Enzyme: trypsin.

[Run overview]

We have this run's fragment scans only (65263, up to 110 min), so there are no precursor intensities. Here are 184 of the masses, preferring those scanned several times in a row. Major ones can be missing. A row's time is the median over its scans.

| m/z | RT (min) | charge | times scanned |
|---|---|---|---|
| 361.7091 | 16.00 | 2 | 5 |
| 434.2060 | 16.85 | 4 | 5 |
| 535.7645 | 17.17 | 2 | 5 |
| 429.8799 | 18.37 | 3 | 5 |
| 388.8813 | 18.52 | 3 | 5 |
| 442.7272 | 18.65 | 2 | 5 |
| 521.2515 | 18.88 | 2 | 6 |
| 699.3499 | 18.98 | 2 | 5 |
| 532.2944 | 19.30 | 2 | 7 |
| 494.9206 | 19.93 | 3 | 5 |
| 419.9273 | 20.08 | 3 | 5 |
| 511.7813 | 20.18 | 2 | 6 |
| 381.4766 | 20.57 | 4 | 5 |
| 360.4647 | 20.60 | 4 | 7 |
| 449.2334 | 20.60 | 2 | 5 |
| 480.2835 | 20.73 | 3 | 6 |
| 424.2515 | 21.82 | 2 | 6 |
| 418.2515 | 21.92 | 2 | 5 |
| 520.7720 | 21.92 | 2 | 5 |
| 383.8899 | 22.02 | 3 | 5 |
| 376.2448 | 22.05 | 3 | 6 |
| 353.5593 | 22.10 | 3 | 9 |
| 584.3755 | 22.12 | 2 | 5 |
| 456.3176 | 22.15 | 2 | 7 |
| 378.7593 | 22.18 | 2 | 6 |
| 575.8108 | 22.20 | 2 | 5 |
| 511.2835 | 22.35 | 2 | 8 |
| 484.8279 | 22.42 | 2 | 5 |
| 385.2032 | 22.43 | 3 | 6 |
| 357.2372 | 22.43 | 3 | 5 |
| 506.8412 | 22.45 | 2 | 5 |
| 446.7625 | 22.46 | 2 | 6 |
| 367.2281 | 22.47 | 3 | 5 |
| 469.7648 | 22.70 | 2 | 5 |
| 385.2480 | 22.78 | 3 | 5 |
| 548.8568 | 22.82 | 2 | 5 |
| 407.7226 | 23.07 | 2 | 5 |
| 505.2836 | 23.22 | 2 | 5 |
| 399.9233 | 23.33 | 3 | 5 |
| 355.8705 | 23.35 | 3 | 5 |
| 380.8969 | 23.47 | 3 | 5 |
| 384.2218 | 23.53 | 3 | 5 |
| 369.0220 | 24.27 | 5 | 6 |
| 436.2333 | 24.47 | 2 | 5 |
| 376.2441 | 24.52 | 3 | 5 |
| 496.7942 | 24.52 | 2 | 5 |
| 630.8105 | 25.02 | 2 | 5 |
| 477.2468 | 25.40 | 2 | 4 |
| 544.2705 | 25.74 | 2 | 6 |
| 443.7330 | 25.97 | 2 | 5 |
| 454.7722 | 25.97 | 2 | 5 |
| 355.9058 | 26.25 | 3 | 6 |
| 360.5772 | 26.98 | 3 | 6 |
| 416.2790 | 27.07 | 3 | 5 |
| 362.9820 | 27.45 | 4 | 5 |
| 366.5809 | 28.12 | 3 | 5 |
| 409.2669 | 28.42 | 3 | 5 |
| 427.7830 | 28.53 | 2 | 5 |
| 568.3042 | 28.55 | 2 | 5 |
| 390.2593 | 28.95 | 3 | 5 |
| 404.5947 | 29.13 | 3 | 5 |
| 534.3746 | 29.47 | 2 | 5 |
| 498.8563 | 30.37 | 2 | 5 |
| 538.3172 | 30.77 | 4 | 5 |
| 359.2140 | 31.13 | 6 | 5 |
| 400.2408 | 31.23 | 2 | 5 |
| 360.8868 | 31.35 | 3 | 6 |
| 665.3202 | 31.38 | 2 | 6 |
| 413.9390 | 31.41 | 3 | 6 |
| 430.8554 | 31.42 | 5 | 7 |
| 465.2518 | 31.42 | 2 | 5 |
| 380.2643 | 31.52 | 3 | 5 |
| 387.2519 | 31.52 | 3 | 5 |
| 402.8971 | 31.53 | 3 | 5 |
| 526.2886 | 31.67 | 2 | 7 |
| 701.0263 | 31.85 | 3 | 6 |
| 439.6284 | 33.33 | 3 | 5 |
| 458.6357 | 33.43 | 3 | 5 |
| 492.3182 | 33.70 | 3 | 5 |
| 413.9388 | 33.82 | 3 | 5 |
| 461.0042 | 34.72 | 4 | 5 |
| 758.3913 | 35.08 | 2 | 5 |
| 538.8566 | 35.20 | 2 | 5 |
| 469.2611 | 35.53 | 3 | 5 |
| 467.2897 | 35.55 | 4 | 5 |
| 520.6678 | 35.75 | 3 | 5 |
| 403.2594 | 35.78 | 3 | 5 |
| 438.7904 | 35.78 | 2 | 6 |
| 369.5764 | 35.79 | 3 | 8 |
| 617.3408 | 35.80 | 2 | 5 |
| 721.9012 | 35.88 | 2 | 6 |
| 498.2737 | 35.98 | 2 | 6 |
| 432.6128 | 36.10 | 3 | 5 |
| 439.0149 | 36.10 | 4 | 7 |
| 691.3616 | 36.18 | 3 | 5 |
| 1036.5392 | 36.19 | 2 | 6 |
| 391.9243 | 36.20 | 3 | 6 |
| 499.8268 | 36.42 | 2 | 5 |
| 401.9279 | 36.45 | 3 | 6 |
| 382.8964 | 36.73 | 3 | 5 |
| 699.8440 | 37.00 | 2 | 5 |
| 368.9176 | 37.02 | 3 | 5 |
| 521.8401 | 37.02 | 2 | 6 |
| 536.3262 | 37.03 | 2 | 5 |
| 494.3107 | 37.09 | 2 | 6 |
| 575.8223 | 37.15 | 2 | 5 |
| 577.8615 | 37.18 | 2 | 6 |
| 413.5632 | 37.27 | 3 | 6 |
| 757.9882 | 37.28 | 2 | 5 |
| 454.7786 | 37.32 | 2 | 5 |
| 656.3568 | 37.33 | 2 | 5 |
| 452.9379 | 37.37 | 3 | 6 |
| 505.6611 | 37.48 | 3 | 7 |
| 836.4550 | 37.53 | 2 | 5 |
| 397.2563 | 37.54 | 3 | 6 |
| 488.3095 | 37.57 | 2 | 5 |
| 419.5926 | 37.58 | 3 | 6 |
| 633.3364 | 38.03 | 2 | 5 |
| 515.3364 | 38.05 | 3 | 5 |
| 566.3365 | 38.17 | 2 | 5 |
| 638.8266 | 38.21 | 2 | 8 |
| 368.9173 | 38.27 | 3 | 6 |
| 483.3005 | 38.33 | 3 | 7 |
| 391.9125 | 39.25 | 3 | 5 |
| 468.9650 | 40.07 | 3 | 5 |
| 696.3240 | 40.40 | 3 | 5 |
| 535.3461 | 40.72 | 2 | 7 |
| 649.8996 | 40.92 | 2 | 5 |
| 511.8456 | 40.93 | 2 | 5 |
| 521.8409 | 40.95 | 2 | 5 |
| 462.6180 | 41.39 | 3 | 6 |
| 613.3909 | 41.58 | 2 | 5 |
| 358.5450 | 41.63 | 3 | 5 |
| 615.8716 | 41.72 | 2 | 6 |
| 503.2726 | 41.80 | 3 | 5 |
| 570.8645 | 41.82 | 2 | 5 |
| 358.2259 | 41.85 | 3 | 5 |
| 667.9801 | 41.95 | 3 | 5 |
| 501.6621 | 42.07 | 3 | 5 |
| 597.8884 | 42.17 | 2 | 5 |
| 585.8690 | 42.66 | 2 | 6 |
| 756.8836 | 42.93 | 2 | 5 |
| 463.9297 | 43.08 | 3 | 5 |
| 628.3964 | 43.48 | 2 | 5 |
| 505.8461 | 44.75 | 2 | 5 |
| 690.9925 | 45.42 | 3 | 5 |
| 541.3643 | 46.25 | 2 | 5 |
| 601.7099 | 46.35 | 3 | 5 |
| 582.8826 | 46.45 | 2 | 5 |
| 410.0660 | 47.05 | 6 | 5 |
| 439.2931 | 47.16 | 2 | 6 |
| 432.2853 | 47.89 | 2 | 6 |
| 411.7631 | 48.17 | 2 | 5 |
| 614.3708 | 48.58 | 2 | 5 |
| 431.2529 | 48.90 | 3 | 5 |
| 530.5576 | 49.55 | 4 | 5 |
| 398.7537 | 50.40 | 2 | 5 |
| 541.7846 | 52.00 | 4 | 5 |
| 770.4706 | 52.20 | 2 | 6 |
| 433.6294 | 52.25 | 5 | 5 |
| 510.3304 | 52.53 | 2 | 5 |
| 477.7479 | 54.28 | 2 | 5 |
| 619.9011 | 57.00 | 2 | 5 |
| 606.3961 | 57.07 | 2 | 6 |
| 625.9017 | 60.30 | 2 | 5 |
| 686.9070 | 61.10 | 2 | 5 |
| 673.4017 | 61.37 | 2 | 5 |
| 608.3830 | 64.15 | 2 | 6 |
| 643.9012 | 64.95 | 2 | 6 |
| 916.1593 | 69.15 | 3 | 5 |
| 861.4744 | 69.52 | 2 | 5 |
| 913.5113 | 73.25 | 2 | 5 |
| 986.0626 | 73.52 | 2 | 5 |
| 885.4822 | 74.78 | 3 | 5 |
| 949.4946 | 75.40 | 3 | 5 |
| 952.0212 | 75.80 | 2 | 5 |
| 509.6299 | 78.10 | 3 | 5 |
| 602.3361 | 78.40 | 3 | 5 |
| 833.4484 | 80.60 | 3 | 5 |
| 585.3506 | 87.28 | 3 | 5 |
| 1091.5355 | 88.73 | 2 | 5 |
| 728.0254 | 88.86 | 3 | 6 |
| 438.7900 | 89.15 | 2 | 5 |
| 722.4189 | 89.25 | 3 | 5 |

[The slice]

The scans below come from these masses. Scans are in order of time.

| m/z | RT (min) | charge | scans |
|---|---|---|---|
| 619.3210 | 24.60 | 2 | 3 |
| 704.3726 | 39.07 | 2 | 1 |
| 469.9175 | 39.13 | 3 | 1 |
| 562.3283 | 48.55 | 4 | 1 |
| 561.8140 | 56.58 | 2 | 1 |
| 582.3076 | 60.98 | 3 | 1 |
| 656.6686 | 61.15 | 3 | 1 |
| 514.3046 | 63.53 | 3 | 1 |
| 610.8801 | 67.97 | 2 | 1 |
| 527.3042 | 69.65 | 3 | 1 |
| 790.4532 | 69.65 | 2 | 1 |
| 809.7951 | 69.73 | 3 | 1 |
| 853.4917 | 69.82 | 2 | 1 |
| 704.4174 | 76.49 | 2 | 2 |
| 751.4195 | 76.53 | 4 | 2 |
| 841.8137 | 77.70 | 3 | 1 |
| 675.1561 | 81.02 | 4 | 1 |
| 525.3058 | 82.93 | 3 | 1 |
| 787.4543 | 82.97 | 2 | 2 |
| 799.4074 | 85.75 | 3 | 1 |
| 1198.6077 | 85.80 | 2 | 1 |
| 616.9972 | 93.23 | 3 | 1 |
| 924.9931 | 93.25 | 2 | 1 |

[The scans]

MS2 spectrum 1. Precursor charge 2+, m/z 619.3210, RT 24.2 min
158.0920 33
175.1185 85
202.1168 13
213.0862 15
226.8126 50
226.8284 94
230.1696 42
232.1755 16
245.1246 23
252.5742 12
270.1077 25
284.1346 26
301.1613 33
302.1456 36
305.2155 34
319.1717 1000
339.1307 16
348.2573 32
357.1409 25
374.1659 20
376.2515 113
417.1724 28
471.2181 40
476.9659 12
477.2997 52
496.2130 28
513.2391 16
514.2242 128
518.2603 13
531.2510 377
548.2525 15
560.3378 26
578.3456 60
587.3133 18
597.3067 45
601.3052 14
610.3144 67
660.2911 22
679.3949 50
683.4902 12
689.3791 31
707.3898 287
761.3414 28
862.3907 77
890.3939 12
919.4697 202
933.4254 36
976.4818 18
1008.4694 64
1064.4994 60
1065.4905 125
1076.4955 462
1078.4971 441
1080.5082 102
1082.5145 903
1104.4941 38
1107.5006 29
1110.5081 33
Matched peaks: 175.1185 = y1 | 319.1717 = y3 | 531.2510 = y5 | 660.2911 = y6 | 761.3414 = y7 | 862.3907 = y8 | 376.2515 = b1 | 477.2997 = b2 | 578.3456 = b3 | 707.3898 = b4 | 919.4697 = b6 | 976.4818 = b7 | 158.0920 = y1-NH3 | 245.1246 = y2-NH3 | 301.1613 = y3-H2O | 302.1456 = y3-NH3 | 417.1724 = y4-NH3 | 513.2391 = y5-H2O | 514.2242 = y5-NH3 | 560.3378 = b3-H2O | 689.3791 = b4-H2O | 348.2573 = a1 | 679.3949 = a4 | 610.3144 = prec-H2O²⁺ | 213.0862 = PD internal | 270.1077 = PDG internal | 357.1409 = PDGS internal | 305.2155 = tag ion
Best hit: (+304.21)-ATTEPDGSR
ID confidence: 99%
Lower-ranked matches: none

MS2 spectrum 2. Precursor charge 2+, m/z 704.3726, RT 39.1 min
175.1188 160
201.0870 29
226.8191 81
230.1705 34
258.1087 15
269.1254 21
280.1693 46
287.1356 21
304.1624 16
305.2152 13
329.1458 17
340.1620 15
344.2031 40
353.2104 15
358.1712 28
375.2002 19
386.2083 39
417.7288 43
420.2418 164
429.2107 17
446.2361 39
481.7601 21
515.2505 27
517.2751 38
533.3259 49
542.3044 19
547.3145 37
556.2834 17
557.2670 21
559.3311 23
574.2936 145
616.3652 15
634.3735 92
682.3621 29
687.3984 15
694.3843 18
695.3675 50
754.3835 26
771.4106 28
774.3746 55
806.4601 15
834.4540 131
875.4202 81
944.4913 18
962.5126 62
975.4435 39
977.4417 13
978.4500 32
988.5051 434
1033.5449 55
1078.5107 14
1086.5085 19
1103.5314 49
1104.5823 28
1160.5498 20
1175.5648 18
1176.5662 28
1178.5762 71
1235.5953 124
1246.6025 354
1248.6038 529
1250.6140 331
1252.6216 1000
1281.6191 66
Matched peaks: 175.1188 = y1 | 304.1624 = y2 | 375.2002 = y3 | 446.2361 = y4 | 574.2936 = y5 | 774.3746 = y7 | 875.4202 = y8 | 988.5051 = y9 | 420.2418 = b1 | 533.3259 = b2 | 634.3735 = b3 | 834.4540 = b5 | 962.5126 = b6 | 1033.5449 = b7 | 1104.5823 = b8 | 287.1356 = y2-NH3 | 358.1712 = y3-NH3 | 429.2107 = y4-NH3 | 556.2834 = y5-H2O | 557.2670 = y5-NH3 | 616.3652 = b3-H2O | 687.3984 = b4-H2O | 806.4601 = a5 | 695.3675 = prec-H2O²⁺ | 329.1458 = AEQ internal | 305.2152 = tag ion
Best hit: (+304.21)-DLTAEQAAER
ID confidence: 99%
Lower-ranked matches: none

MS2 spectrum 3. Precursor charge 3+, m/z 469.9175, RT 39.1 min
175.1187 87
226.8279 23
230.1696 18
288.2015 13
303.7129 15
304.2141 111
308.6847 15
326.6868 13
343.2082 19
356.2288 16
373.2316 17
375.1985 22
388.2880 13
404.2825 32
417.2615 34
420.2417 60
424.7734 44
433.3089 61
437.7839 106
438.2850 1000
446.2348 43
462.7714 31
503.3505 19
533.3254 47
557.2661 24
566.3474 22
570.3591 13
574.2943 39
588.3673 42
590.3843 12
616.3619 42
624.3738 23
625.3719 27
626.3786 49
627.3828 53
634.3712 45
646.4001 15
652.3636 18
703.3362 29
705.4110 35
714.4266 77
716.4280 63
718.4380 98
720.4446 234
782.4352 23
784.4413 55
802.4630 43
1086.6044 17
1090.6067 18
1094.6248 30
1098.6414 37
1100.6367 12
The same neutral mass as scan 2, in a different charge state and at about the same time. Recurring here: that scan's b1, b2, b3, y1, y3, y4 and y5.
Matched peaks: 175.1187 = y1 | 375.1985 = y3 | 446.2348 = y4 | 574.2943 = y5 | 703.3362 = y6 | 420.2417 = b1 | 533.3254 = b2 | 634.3712 = b3 | 705.4110 = b4 | 557.2661 = y5-NH3 | 616.3619 = b3-H2O
Best hit: (+304.21)-DLTAEQAAER
ID confidence: 99%
Lower-ranked matches: none

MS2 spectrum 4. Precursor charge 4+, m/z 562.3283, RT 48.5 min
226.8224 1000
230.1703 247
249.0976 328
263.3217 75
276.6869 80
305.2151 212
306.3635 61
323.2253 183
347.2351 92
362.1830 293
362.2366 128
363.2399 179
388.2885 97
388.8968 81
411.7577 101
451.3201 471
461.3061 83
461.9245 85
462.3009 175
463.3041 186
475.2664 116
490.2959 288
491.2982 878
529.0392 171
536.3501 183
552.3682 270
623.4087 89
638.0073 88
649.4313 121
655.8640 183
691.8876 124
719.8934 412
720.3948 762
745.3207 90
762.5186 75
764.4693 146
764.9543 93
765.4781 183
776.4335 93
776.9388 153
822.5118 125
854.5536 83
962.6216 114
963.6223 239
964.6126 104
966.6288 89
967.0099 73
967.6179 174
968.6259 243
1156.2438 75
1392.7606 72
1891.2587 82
Matched peaks: none
Best hit: no peptide assigned

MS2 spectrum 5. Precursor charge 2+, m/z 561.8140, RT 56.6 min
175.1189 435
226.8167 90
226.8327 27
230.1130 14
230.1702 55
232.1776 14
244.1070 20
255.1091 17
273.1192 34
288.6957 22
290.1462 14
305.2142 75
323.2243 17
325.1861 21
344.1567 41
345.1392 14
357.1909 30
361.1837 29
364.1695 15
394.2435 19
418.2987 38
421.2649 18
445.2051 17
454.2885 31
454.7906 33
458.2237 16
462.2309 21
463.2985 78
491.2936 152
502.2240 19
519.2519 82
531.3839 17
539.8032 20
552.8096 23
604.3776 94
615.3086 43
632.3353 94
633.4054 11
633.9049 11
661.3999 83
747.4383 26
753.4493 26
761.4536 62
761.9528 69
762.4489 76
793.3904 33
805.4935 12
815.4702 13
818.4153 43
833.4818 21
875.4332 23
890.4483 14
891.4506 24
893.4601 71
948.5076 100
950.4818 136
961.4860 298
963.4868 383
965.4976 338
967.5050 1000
Matched peaks: 175.1189 = y1 | 290.1462 = y2 | 361.1837 = y3 | 462.2309 = y4 | 519.2519 = y5 | 632.3353 = y6 | 491.2936 = b1 | 604.3776 = b2 | 661.3999 = b3 | 762.4489 = b4 | 833.4818 = b5 | 948.5076 = b6 | 273.1192 = y2-NH3 | 344.1567 = y3-NH3 | 445.2051 = y4-NH3 | 502.2240 = y5-NH3 | 615.3086 = y6-NH3 | 815.4702 = b5-H2O | 463.2985 = a1 | 633.4054 = a3 | 805.4935 = a5 | 552.8096 = prec-H2O²⁺ | 230.1130 = GTA internal | 345.1392 = GTAD internal | 305.2142 = tag ion
Best hit: (+304.21)-WLGTADR
ID confidence: 99%
Lower-ranked matches: none

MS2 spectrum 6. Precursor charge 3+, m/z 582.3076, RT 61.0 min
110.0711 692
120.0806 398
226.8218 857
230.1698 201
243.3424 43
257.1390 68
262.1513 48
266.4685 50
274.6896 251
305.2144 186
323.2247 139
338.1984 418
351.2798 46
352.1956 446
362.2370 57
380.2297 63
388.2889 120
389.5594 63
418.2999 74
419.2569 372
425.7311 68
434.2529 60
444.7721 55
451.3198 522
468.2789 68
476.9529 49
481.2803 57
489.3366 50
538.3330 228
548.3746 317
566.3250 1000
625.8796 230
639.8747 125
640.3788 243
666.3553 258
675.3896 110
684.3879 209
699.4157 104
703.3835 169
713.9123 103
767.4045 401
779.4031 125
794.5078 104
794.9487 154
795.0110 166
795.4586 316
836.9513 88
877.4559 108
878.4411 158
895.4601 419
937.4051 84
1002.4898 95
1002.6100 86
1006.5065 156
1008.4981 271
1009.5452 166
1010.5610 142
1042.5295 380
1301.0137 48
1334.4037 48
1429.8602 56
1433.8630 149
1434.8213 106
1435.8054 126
Matched peaks: 666.3553 = y6 | 767.4045 = y7 | 895.4601 = y8 | 1042.5295 = y9 | 419.2569 = b1 | 566.3250 = b2 | 703.3835 = b3 | 352.1956 = b3²⁺ | 425.7311 = b4²⁺ | 877.4559 = y8-H2O | 878.4411 = y8-NH3 | 538.3330 = a2 | 675.3896 = a3 | 110.0711 = imm(H) | 120.0806 = imm(F) | 305.2144 = tag ion
Best hit: (+304.21)-NFHFQTGGYLTR
ID confidence: 99%
Lower-ranked matches: none

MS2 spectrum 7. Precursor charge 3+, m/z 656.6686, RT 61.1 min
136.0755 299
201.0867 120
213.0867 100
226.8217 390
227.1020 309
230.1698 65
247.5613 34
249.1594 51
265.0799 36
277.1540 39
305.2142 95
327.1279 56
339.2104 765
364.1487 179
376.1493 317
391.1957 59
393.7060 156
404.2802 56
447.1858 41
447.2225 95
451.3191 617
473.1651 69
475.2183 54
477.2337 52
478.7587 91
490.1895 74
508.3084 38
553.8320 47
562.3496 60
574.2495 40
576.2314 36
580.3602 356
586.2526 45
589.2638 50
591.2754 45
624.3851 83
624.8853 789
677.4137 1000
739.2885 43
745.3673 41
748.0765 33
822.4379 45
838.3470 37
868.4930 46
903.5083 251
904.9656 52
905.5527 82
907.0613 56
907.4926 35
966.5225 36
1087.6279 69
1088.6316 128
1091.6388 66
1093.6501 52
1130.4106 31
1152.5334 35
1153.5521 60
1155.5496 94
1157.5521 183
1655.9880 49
Matched peaks: 451.3191 = y1 | 580.3602 = y2 | 677.4137 = y3 | 339.2104 = y3²⁺ | 903.5083 = y5 | 201.0867 = b2 | 364.1487 = b3 | 477.2337 = b4 | 591.2754 = b5 | 562.3496 = y2-H2O | 574.2495 = b5-NH3 | 213.0867 = PD internal | 227.1020 = PE internal | 249.1594 = YI-CO internal | 277.1540 = YI internal | 327.1279 = NPD internal | 376.1493 = PDY internal | 391.1957 = YIN internal | 475.2183 = PDYV internal | 490.1895 = NPDY internal | 136.0755 = imm(Y) | 305.2142 = tag ion
Best hit: AEYINPDYVPEPEK(+304.21)
ID confidence: 99%
Lower-ranked matches: none

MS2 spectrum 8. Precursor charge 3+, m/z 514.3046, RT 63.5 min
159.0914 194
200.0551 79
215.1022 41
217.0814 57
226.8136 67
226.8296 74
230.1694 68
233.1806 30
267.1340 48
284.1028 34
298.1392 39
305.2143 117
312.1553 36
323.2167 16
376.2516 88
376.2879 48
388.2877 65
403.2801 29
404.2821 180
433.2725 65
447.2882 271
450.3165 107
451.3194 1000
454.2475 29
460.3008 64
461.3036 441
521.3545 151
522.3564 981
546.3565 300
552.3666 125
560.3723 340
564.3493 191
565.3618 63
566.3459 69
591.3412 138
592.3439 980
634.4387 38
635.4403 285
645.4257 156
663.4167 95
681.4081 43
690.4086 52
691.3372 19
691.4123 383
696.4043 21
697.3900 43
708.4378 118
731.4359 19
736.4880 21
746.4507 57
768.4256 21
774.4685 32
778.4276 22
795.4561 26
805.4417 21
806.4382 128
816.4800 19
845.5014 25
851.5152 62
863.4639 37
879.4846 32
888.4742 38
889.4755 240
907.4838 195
Matched peaks: 451.3194 = y1 | 552.3666 = y2 | 681.4081 = y3 | 795.4561 = y4 | 376.2516 = b1 | 447.2882 = b2 | 560.3723 = b3 | 746.4507 = b4 | 778.4276 = y4-NH3 | 159.0914 = imm(W) | 305.2143 = tag ion
Best hit: (+304.21)-AALWNETK(+304.21)
ID confidence: 99%
Lower-ranked matches: none

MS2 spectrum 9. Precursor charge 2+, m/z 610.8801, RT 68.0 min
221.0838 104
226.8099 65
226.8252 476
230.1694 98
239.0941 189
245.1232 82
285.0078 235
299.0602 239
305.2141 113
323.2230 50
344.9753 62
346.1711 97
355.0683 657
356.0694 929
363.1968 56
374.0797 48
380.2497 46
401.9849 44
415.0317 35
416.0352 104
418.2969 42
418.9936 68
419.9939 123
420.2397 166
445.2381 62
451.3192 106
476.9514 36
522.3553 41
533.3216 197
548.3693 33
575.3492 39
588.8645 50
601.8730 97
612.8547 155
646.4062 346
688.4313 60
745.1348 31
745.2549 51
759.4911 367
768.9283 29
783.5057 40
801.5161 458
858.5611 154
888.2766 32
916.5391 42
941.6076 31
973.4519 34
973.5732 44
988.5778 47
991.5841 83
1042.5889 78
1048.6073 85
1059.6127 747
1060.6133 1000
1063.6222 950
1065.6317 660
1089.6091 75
Matched peaks: 363.1968 = y3 | 575.3492 = y5 | 688.4313 = y6 | 801.5161 = y7 | 420.2397 = b1 | 533.3216 = b2 | 646.4062 = b3 | 759.4911 = b4 | 858.5611 = b5 | 245.1232 = y2-NH3 | 346.1711 = y3-NH3 | 445.2381 = y4-NH3 | 783.5057 = y7-H2O | 601.8730 = prec-H2O²⁺ | 305.2141 = tag ion
Best hit: (+304.21)-DILLVTSR
ID confidence: 99%
Lower-ranked matches: none

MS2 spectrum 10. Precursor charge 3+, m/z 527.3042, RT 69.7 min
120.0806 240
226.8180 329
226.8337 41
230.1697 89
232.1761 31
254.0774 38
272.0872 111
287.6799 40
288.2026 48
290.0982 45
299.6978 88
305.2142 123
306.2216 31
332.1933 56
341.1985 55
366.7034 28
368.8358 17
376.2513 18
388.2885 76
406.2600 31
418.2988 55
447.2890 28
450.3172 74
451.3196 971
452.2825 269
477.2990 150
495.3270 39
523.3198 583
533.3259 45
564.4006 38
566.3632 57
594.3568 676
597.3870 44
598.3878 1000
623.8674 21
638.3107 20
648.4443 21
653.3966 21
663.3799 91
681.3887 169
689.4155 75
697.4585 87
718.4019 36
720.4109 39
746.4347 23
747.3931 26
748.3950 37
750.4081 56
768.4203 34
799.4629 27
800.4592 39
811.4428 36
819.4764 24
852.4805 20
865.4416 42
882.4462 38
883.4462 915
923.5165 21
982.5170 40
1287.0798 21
Matched peaks: 451.3196 = y1 | 598.3878 = y2 | 299.6978 = y2²⁺ | 697.4585 = y3 | 452.2825 = b1 | 523.3198 = b2 | 594.3568 = b3 | 681.3887 = b4 | 768.4203 = b5 | 883.4462 = b6 | 982.5170 = b7 | 663.3799 = b4-H2O | 750.4081 = b5-H2O | 865.4416 = b6-H2O | 495.3270 = a2 | 566.3632 = a3 | 653.3966 = a4 | 272.0872 = SSD-H2O internal | 290.0982 = SSD internal | 120.0806 = imm(F) | 305.2142 = tag ion
Best hit: (+304.21)-FAASSDVFK(+304.21)
ID confidence: 99%
Lower-ranked matches: none

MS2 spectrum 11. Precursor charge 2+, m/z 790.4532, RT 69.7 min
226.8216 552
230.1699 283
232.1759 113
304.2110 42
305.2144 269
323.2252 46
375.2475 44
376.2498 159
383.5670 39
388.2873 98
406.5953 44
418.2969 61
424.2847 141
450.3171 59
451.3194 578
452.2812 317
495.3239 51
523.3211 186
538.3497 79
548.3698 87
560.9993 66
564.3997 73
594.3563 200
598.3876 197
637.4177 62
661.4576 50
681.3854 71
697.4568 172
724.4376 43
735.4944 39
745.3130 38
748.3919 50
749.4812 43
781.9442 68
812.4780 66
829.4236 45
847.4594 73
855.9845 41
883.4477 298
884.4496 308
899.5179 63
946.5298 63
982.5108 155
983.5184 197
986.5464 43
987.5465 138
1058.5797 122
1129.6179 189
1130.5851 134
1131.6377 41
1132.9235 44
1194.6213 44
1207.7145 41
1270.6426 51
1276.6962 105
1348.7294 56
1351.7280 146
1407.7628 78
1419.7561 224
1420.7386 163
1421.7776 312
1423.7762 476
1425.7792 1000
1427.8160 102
Same neutral mass as scan 10, at another charge and at about the same time. Shared peaks include scan 10's b2, b3, b4, b6, b7, y1, y2 and y3.
Matched peaks: 451.3194 = y1 | 598.3876 = y2 | 697.4568 = y3 | 812.4780 = y4 | 899.5179 = y5 | 986.5464 = y6 | 452.2812 = b1 | 523.3211 = b2 | 594.3563 = b3 | 681.3854 = b4 | 883.4477 = b6 | 982.5108 = b7 | 424.2847 = a1 | 495.3239 = a2 | 781.9442 = prec-NH3²⁺ | 305.2144 = tag ion | 884.4496 = b6 13C
Best hit: (+304.21)-FAASSDVFK(+304.21)
ID confidence: 99%
Lower-ranked matches: none

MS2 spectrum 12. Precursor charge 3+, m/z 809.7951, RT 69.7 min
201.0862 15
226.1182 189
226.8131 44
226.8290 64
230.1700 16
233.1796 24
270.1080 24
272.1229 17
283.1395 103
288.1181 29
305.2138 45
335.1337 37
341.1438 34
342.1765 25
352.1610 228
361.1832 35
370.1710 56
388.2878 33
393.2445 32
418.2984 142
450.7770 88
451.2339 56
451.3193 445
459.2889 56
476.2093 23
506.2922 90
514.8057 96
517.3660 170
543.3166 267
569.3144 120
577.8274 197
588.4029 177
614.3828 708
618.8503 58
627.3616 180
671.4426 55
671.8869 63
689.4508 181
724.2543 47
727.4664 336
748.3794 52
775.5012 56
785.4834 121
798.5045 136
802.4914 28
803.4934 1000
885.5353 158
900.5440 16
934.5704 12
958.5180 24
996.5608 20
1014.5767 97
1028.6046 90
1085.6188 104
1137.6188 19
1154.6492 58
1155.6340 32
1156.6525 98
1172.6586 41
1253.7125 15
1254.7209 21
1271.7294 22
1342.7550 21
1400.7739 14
Matched peaks: 451.3193 = y1 | 614.3828 = y2 | 727.4664 = y3 | 798.5045 = y4 | 885.5353 = y5 | 1014.5767 = y6 | 543.3166 = y7²⁺ | 1156.6525 = y8 | 418.2984 = b1 | 517.3660 = b2 | 588.4029 = b3 | 689.4508 = b4 | 803.4934 = b5 | 900.5440 = b6 | 1028.6046 = b7 | 1085.6188 = b8 | 1172.6586 = b9 | 1271.7294 = b10 | 1342.7550 = b11 | 996.5608 = y6-H2O | 671.4426 = b4-H2O | 785.4834 = b5-H2O | 1154.6492 = b9-H2O | 1155.6340 = b9-NH3 | 1253.7125 = b10-H2O | 775.5012 = a5 | 201.0862 = AE internal | 226.1182 = PQ internal | 270.1080 = AES-H2O internal | 272.1229 = AAE internal | 283.1395 = PQG internal | 288.1181 = AES internal | 370.1710 = PQGS internal | 305.2138 = tag ion | 1254.7209 = b10-H2O 13C
Best hit: (+304.21)-LVATNPQGSVAAESAIYK(+304.21)
ID confidence: 99%
Lower-ranked matches: none

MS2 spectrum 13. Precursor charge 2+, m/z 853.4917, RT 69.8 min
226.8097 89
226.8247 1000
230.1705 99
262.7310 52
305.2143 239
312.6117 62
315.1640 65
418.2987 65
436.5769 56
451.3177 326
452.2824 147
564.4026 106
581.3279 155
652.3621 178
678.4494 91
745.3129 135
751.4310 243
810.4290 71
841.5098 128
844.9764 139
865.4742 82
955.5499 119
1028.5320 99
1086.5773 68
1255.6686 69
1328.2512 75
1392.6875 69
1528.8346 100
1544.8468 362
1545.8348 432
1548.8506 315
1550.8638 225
Matched peaks: 451.3177 = y1 | 564.4026 = y2 | 678.4494 = y3 | 841.5098 = y4 | 955.5499 = y5 | 452.2824 = b1 | 581.3279 = b2 | 652.3621 = b3 | 751.4310 = b4 | 865.4742 = b5 | 1028.5320 = b6 | 1255.6686 = b8 | 844.9764 = prec-NH3²⁺ | 305.2143 = tag ion
Best hit: (+304.21)-FEAVNYNLK(+304.21)
ID confidence: 99%
Lower-ranked matches: none

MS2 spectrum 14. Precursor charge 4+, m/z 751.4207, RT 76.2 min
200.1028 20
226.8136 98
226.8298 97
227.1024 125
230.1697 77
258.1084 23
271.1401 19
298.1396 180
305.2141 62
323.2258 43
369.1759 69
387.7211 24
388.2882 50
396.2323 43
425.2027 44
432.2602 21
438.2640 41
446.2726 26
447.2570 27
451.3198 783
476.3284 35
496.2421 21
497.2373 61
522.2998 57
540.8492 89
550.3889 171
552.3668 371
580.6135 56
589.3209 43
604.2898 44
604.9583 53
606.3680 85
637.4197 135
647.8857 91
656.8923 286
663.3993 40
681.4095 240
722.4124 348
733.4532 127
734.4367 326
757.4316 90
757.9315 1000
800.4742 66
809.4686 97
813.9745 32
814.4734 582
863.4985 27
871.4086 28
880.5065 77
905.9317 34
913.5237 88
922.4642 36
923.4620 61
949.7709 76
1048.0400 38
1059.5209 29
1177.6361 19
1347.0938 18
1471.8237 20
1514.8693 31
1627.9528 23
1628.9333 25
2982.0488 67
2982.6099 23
Matched peaks: 451.3198 = y1 | 552.3668 = y2 | 681.4095 = y3 | 809.4686 = y4 | 880.5065 = y5 | 1177.6361 = y8 | 589.3209 = y8²⁺ | 476.3284 = b3²⁺ | 540.8492 = b4²⁺ | 606.3680 = b5²⁺ | 656.8923 = b6²⁺ | 722.4124 = b7²⁺ | 757.9315 = b8²⁺ | 1627.9528 = b9 | 814.4734 = b9²⁺ | 913.5237 = b11²⁺ | 663.3993 = y3-H2O | 396.2323 = y4-H2O²⁺ | 647.8857 = b6-H2O²⁺ | 200.1028 = AQ internal | 227.1024 = PE internal | 258.1084 = QE internal | 271.1401 = AAQ internal | 298.1396 = PEA internal | 369.1759 = PEAA internal | 425.2027 = PTPE internal | 496.2421 = PTPEA internal | 497.2373 = PEAAQ internal | 305.2141 = tag ion
Best hit: (+304.21)-TK(+304.21)LEMTMALPTPEAAQETK(+304.21)
ID confidence: 99%
Lower-ranked matches: none

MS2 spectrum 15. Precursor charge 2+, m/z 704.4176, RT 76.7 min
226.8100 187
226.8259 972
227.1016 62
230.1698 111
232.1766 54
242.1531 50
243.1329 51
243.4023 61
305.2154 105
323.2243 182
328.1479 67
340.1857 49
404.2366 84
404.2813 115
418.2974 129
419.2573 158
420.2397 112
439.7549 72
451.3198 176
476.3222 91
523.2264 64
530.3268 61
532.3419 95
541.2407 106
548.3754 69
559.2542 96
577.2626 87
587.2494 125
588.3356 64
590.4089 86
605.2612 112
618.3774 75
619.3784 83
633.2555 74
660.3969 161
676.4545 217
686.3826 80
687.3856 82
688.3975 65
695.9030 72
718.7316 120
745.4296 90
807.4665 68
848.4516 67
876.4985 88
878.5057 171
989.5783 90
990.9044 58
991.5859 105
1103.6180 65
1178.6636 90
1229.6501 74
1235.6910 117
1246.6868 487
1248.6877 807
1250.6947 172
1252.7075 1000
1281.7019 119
Matched peaks: 530.3268 = y4 | 876.4985 = y7 | 989.5783 = y8 | 419.2573 = b1 | 532.3419 = b2 | 660.3969 = b3 | 807.4665 = b4 | 878.5057 = b5 | 991.5859 = b6 | 695.9030 = prec-NH3²⁺ | 305.2154 = tag ion
Best hit: (+304.21)-NIQFAILER
ID confidence: 90%
Lower-ranked matches: none

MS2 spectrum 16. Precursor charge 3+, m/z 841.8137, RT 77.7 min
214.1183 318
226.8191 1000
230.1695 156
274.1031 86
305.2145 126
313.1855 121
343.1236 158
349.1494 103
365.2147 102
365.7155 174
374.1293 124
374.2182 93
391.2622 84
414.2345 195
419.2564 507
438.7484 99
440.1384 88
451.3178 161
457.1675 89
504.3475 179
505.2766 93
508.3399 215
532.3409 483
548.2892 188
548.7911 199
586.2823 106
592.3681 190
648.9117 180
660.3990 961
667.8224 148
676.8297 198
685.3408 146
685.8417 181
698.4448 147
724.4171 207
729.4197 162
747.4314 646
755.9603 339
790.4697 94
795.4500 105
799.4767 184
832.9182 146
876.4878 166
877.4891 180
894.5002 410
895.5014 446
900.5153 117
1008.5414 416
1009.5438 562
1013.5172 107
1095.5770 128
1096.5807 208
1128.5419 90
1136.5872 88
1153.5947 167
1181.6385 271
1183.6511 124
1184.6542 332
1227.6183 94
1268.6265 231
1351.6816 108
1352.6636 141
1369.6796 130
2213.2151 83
Matched peaks: 451.3178 = y1 | 508.3399 = y2 | 724.4171 = y4 | 795.4500 = y5 | 1013.5172 = y7 | 1128.5419 = y8 | 1227.6183 = y9 | 592.3681 = b5²⁺ | 648.9117 = b6²⁺ | 698.4448 = b7²⁺ | 755.9603 = b8²⁺ | 799.4767 = b9²⁺ | 900.5153 = b11²⁺ | 1008.5414 = b13²⁺ | 790.4697 = b9-H2O²⁺ | 305.2145 = tag ion
Best hit: (+304.21)-EGK(+304.21)LFIVDSMASEGK(+304.21)
ID confidence: 99%
Lower-ranked matches: none

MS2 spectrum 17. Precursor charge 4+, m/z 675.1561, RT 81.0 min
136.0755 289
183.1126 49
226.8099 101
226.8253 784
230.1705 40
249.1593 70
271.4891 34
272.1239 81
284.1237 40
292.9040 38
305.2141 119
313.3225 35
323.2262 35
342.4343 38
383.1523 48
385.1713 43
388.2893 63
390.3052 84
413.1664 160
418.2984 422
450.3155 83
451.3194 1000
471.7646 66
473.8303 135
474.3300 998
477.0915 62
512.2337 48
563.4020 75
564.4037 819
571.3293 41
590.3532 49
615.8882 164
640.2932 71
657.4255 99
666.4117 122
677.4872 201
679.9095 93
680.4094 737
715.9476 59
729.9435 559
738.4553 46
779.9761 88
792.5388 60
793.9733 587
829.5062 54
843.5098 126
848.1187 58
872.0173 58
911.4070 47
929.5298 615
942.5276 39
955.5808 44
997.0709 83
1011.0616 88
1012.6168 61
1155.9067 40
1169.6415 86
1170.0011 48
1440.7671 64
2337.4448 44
Matched peaks: 451.3194 = y1 | 564.4037 = y2 | 677.4872 = y3 | 955.5808 = y5 | 418.2984 = b1 | 474.3300 = b3²⁺ | 615.8882 = b6²⁺ | 680.4094 = b7²⁺ | 729.9435 = b8²⁺ | 793.9733 = b9²⁺ | 843.5098 = b10²⁺ | 872.0173 = b11²⁺ | 929.5298 = b12²⁺ | 1011.0616 = b13²⁺ | 390.3052 = a1 | 272.1239 = VGD internal | 284.1237 = PGE internal | 413.1664 = PGEE internal | 512.2337 = PGEEV internal | 640.2932 = PGEEVQ internal | 136.0755 = imm(Y) | 305.2141 = tag ion
Best hit: (+304.21)-IPK(+304.21)PGEEVQVGDYLLK(+304.21)
ID confidence: 99%
Lower-ranked matches: none

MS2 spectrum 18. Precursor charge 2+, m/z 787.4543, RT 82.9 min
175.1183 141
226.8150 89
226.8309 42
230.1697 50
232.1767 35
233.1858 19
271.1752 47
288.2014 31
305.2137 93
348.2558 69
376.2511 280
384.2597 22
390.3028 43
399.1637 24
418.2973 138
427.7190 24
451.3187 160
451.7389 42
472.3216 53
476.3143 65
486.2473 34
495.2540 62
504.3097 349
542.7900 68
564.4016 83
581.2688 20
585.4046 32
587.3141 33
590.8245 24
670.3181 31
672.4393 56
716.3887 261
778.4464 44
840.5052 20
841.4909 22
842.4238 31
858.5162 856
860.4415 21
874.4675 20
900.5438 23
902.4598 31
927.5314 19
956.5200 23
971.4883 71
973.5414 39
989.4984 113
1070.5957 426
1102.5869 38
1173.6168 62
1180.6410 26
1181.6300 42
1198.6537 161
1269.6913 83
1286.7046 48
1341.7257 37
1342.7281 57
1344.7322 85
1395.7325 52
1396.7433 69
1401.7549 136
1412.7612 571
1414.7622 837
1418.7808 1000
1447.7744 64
Matched peaks: 175.1183 = y1 | 288.2014 = y2 | 472.3216 = y4 | 585.4046 = y5 | 672.4393 = y6 | 858.5162 = y7 | 973.5414 = y8 | 1070.5957 = y9 | 1198.6537 = y10 | 376.2511 = b1 | 504.3097 = b2 | 716.3887 = b4 | 902.4598 = b5 | 989.4984 = b6 | 1102.5869 = b7 | 1173.6168 = b8 | 1286.7046 = b9 | 271.1752 = y2-NH3 | 384.2597 = y3-NH3 | 840.5052 = y7-H2O | 841.4909 = y7-NH3 | 956.5200 = y8-NH3 | 1180.6410 = y10-H2O | 1181.6300 = y10-NH3 | 590.8245 = y10-H2O²⁺ | 971.4883 = b6-H2O | 1269.6913 = b9-NH3 | 348.2558 = a1 | 476.3143 = a2 | 874.4675 = a5 | 778.4464 = prec-H2O²⁺ | 399.1637 = PDW internal | 670.3181 = PDWSIA internal | 305.2137 = tag ion
Best hit: (+304.21)-AQPDWSIALLR
ID confidence: 99%
Lower-ranked matches: none

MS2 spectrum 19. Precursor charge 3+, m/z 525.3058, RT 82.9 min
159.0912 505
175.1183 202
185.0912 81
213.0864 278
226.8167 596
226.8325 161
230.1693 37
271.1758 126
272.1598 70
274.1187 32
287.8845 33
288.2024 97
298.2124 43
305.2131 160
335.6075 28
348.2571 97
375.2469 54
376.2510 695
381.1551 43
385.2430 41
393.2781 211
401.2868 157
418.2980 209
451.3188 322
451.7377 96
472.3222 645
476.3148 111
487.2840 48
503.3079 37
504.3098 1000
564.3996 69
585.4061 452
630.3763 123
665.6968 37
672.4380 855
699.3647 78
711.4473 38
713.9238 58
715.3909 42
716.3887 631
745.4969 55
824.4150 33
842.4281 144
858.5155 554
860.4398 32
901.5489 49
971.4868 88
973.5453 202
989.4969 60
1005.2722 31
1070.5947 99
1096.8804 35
The same neutral mass as scan 18, in a different charge state and at about the same time. Recurring here: scan 18's y1, y2, y4, y5, y6, y7, y8 and y9.
Matched peaks: 175.1183 = y1 | 288.2024 = y2 | 401.2868 = y3 | 472.3222 = y4 | 585.4061 = y5 | 672.4380 = y6 | 858.5155 = y7 | 973.5453 = y8 | 1070.5947 = y9 | 376.2510 = b1 | 504.3098 = b2 | 716.3887 = b4 | 989.4969 = b6 | 271.1758 = y2-NH3 | 699.3647 = b4-NH3 | 971.4868 = b6-H2O | 348.2571 = a1 | 476.3148 = a2 | 185.0912 = PD-CO internal | 213.0864 = PD internal | 272.1598 = SIA internal | 274.1187 = WS internal | 298.2124 = IAL internal | 385.2430 = SIAL internal | 159.0912 = imm(W) | 305.2131 = tag ion
Best hit: (+304.21)-AQPDWSIALLR
ID confidence: 99%
Lower-ranked matches: none

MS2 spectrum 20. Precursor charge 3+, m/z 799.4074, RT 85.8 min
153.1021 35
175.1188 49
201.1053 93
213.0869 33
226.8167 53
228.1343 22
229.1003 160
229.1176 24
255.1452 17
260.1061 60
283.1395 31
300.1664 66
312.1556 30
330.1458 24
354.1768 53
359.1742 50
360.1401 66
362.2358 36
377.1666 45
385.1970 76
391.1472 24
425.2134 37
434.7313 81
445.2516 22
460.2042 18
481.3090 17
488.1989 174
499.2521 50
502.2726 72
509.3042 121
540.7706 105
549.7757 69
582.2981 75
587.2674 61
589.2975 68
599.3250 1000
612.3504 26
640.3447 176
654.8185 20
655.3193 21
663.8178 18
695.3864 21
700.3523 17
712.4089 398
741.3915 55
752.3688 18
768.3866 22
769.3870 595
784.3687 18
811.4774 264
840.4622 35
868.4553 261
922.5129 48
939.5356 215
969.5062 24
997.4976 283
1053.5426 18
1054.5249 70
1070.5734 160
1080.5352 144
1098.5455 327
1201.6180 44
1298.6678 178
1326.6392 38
Matched peaks: 175.1188 = y1 | 445.2516 = y5 | 502.2726 = y6 | 599.3250 = y7 | 300.1664 = y7²⁺ | 712.4089 = y8 | 811.4774 = y9 | 939.5356 = y10 | 1070.5734 = y11 | 1201.6180 = y12 | 1298.6678 = y13 | 362.2358 = b1 | 509.3042 = b2 | 640.3447 = b3 | 769.3870 = b4 | 868.4553 = b5 | 997.4976 = b6 | 1098.5455 = b7 | 1326.6392 = b9 | 582.2981 = y7-NH3 | 695.3864 = y8-NH3 | 922.5129 = y10-NH3 | 1053.5426 = y11-NH3 | 1080.5352 = b7-H2O | 481.3090 = a2 | 612.3504 = a3 | 741.3915 = a4 | 840.4622 = a5 | 969.5062 = a6 | 201.1053 = PM-CO internal | 228.1343 = QV internal | 229.1003 = PM internal | 229.1176 = EV internal | 260.1061 = MQ internal | 283.1395 = PGGA internal | 330.1458 = TPM internal | 354.1768 = PGGAA internal | 359.1742 = MQV internal | 360.1401 = PMM internal | 391.1472 = MMQ internal | 425.2134 = PGGAAA internal | 488.1989 = PMMQ internal | 587.2674 = PMMQV internal | 700.3523 = PMMQVI internal
Best hit: (+304.21)-GFMEVETPMMQVIPGGAAAR
ID confidence: 99%
Lower-ranked matches: none

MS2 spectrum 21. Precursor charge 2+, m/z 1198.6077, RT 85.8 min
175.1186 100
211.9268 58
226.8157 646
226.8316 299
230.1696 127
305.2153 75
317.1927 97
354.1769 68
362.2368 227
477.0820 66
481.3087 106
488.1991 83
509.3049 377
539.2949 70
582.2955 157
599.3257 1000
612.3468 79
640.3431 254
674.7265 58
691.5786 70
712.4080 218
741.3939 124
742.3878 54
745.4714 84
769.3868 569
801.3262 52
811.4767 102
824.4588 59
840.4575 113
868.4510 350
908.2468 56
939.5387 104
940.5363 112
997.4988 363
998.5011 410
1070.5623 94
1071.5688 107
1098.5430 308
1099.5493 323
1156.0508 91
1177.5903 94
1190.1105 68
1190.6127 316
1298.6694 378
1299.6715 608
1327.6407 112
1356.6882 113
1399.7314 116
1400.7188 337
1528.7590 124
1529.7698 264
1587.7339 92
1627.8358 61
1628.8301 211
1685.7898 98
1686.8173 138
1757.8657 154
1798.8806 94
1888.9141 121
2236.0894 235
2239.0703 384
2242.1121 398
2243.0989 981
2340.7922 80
Same neutral mass as scan 20, at another charge and at about the same time. The peaks in common include scan 20's b6, b7, y1, y7, y8, y9, y10 and y13.
Matched peaks: 175.1186 = y1 | 317.1927 = y3 | 599.3257 = y7 | 712.4080 = y8 | 811.4767 = y9 | 939.5387 = y10 | 1298.6694 = y13 | 1399.7314 = y14 | 1528.7590 = y15 | 1627.8358 = y16 | 362.2368 = b1 | 509.3049 = b2 | 640.3431 = b3 | 769.3868 = b4 | 868.4510 = b5 | 997.4988 = b6 | 1098.5430 = b7 | 582.2955 = y7-NH3 | 1177.5903 = b8-H2O | 481.3087 = a2 | 612.3468 = a3 | 741.3939 = a4 | 840.4575 = a5 | 354.1769 = PGGAA internal | 488.1991 = PMMQ internal | 305.2153 = tag ion | 940.5363 = y10 13C | 998.5011 = b6 13C | 1099.5493 = b7 13C
Best hit: (+304.21)-GFMEVETPMMQVIPGGAAAR
ID confidence: 99%
Lower-ranked matches: none

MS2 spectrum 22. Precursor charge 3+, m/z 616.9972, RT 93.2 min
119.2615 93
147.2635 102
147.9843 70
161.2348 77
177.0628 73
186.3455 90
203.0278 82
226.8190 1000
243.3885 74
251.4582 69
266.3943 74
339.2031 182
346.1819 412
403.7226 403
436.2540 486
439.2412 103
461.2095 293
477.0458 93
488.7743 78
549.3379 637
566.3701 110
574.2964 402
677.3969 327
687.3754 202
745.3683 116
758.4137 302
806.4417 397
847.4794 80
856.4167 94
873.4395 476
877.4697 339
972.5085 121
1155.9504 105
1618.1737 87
Matched peaks: 346.1819 = y3 | 461.2095 = y4 | 574.2964 = y5 | 687.3754 = y6 | 758.4137 = y7 | 873.4395 = y8 | 972.5085 = y9 | 436.2540 = b1 | 549.3379 = b2 | 677.3969 = b3 | 806.4417 = b4 | 877.4697 = b5 | 856.4167 = y8-NH3
Best hit: (+304.21)-MLQEAVDALLDNGR
ID confidence: 99%
Lower-ranked matches: none

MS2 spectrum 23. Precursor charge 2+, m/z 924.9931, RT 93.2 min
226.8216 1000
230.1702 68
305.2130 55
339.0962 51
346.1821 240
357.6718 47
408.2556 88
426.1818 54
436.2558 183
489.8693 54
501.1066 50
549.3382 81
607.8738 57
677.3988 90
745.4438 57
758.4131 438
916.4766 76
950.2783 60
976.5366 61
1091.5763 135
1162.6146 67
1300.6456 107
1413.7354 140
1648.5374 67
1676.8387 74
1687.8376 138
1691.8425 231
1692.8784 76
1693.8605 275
The same neutral mass as scan 22, at another charge and at about the same time. Recurring here: that scan's b1, b2, b3, y3 and y7.
Matched peaks: 346.1821 = y3 | 758.4131 = y7 | 1300.6456 = y12 | 1413.7354 = y13 | 436.2558 = b1 | 549.3382 = b2 | 677.3988 = b3 | 976.5366 = b6 | 1091.5763 = b7 | 1162.6146 = b8 | 408.2556 = a1 | 916.4766 = prec-NH3²⁺ | 305.2130 = tag ion
Best hit: (+304.21)-MLQEAVDALLDNGR
ID confidence: 99%
Lower-ranked matches: none

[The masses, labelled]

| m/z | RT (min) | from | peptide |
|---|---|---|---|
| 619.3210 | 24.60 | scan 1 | (+304.21)-ATTEPDGSR |
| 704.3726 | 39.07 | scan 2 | (+304.21)-DLTAEQAAER |
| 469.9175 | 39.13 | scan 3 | (+304.21)-DLTAEQAAER |
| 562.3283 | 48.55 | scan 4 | no label |
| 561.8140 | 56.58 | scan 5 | (+304.21)-WLGTADR |
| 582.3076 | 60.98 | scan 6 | (+304.21)-NFHFQTGGYLTR |
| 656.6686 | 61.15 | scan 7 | AEYINPDYVPEPEK(+304.21) |
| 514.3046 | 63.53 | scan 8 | (+304.21)-AALWNETK(+304.21) |
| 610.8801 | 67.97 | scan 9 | (+304.21)-DILLVTSR |
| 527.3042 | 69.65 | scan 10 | (+304.21)-FAASSDVFK(+304.21) |
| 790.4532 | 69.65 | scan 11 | (+304.21)-FAASSDVFK(+304.21) |
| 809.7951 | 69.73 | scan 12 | (+304.21)-LVATNPQGSVAAESAIYK(+304.21) |
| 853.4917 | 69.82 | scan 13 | (+304.21)-FEAVNYNLK(+304.21) |
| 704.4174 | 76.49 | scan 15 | (+304.21)-NIQFAILER |
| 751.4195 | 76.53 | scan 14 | (+304.21)-TK(+304.21)LEMTMALPTPEAAQETK(+304.21) |
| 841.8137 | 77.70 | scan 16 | (+304.21)-EGK(+304.21)LFIVDSMASEGK(+304.21) |
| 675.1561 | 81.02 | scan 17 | (+304.21)-IPK(+304.21)PGEEVQVGDYLLK(+304.21) |
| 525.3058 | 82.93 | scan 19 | (+304.21)-AQPDWSIALLR |
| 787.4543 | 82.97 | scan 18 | (+304.21)-AQPDWSIALLR |
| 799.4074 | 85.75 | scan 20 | (+304.21)-GFMEVETPMMQVIPGGAAAR |
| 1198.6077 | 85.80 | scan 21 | (+304.21)-GFMEVETPMMQVIPGGAAAR |
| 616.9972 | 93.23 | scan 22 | (+304.21)-MLQEAVDALLDNGR |
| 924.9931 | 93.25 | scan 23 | (+304.21)-MLQEAVDALLDNGR |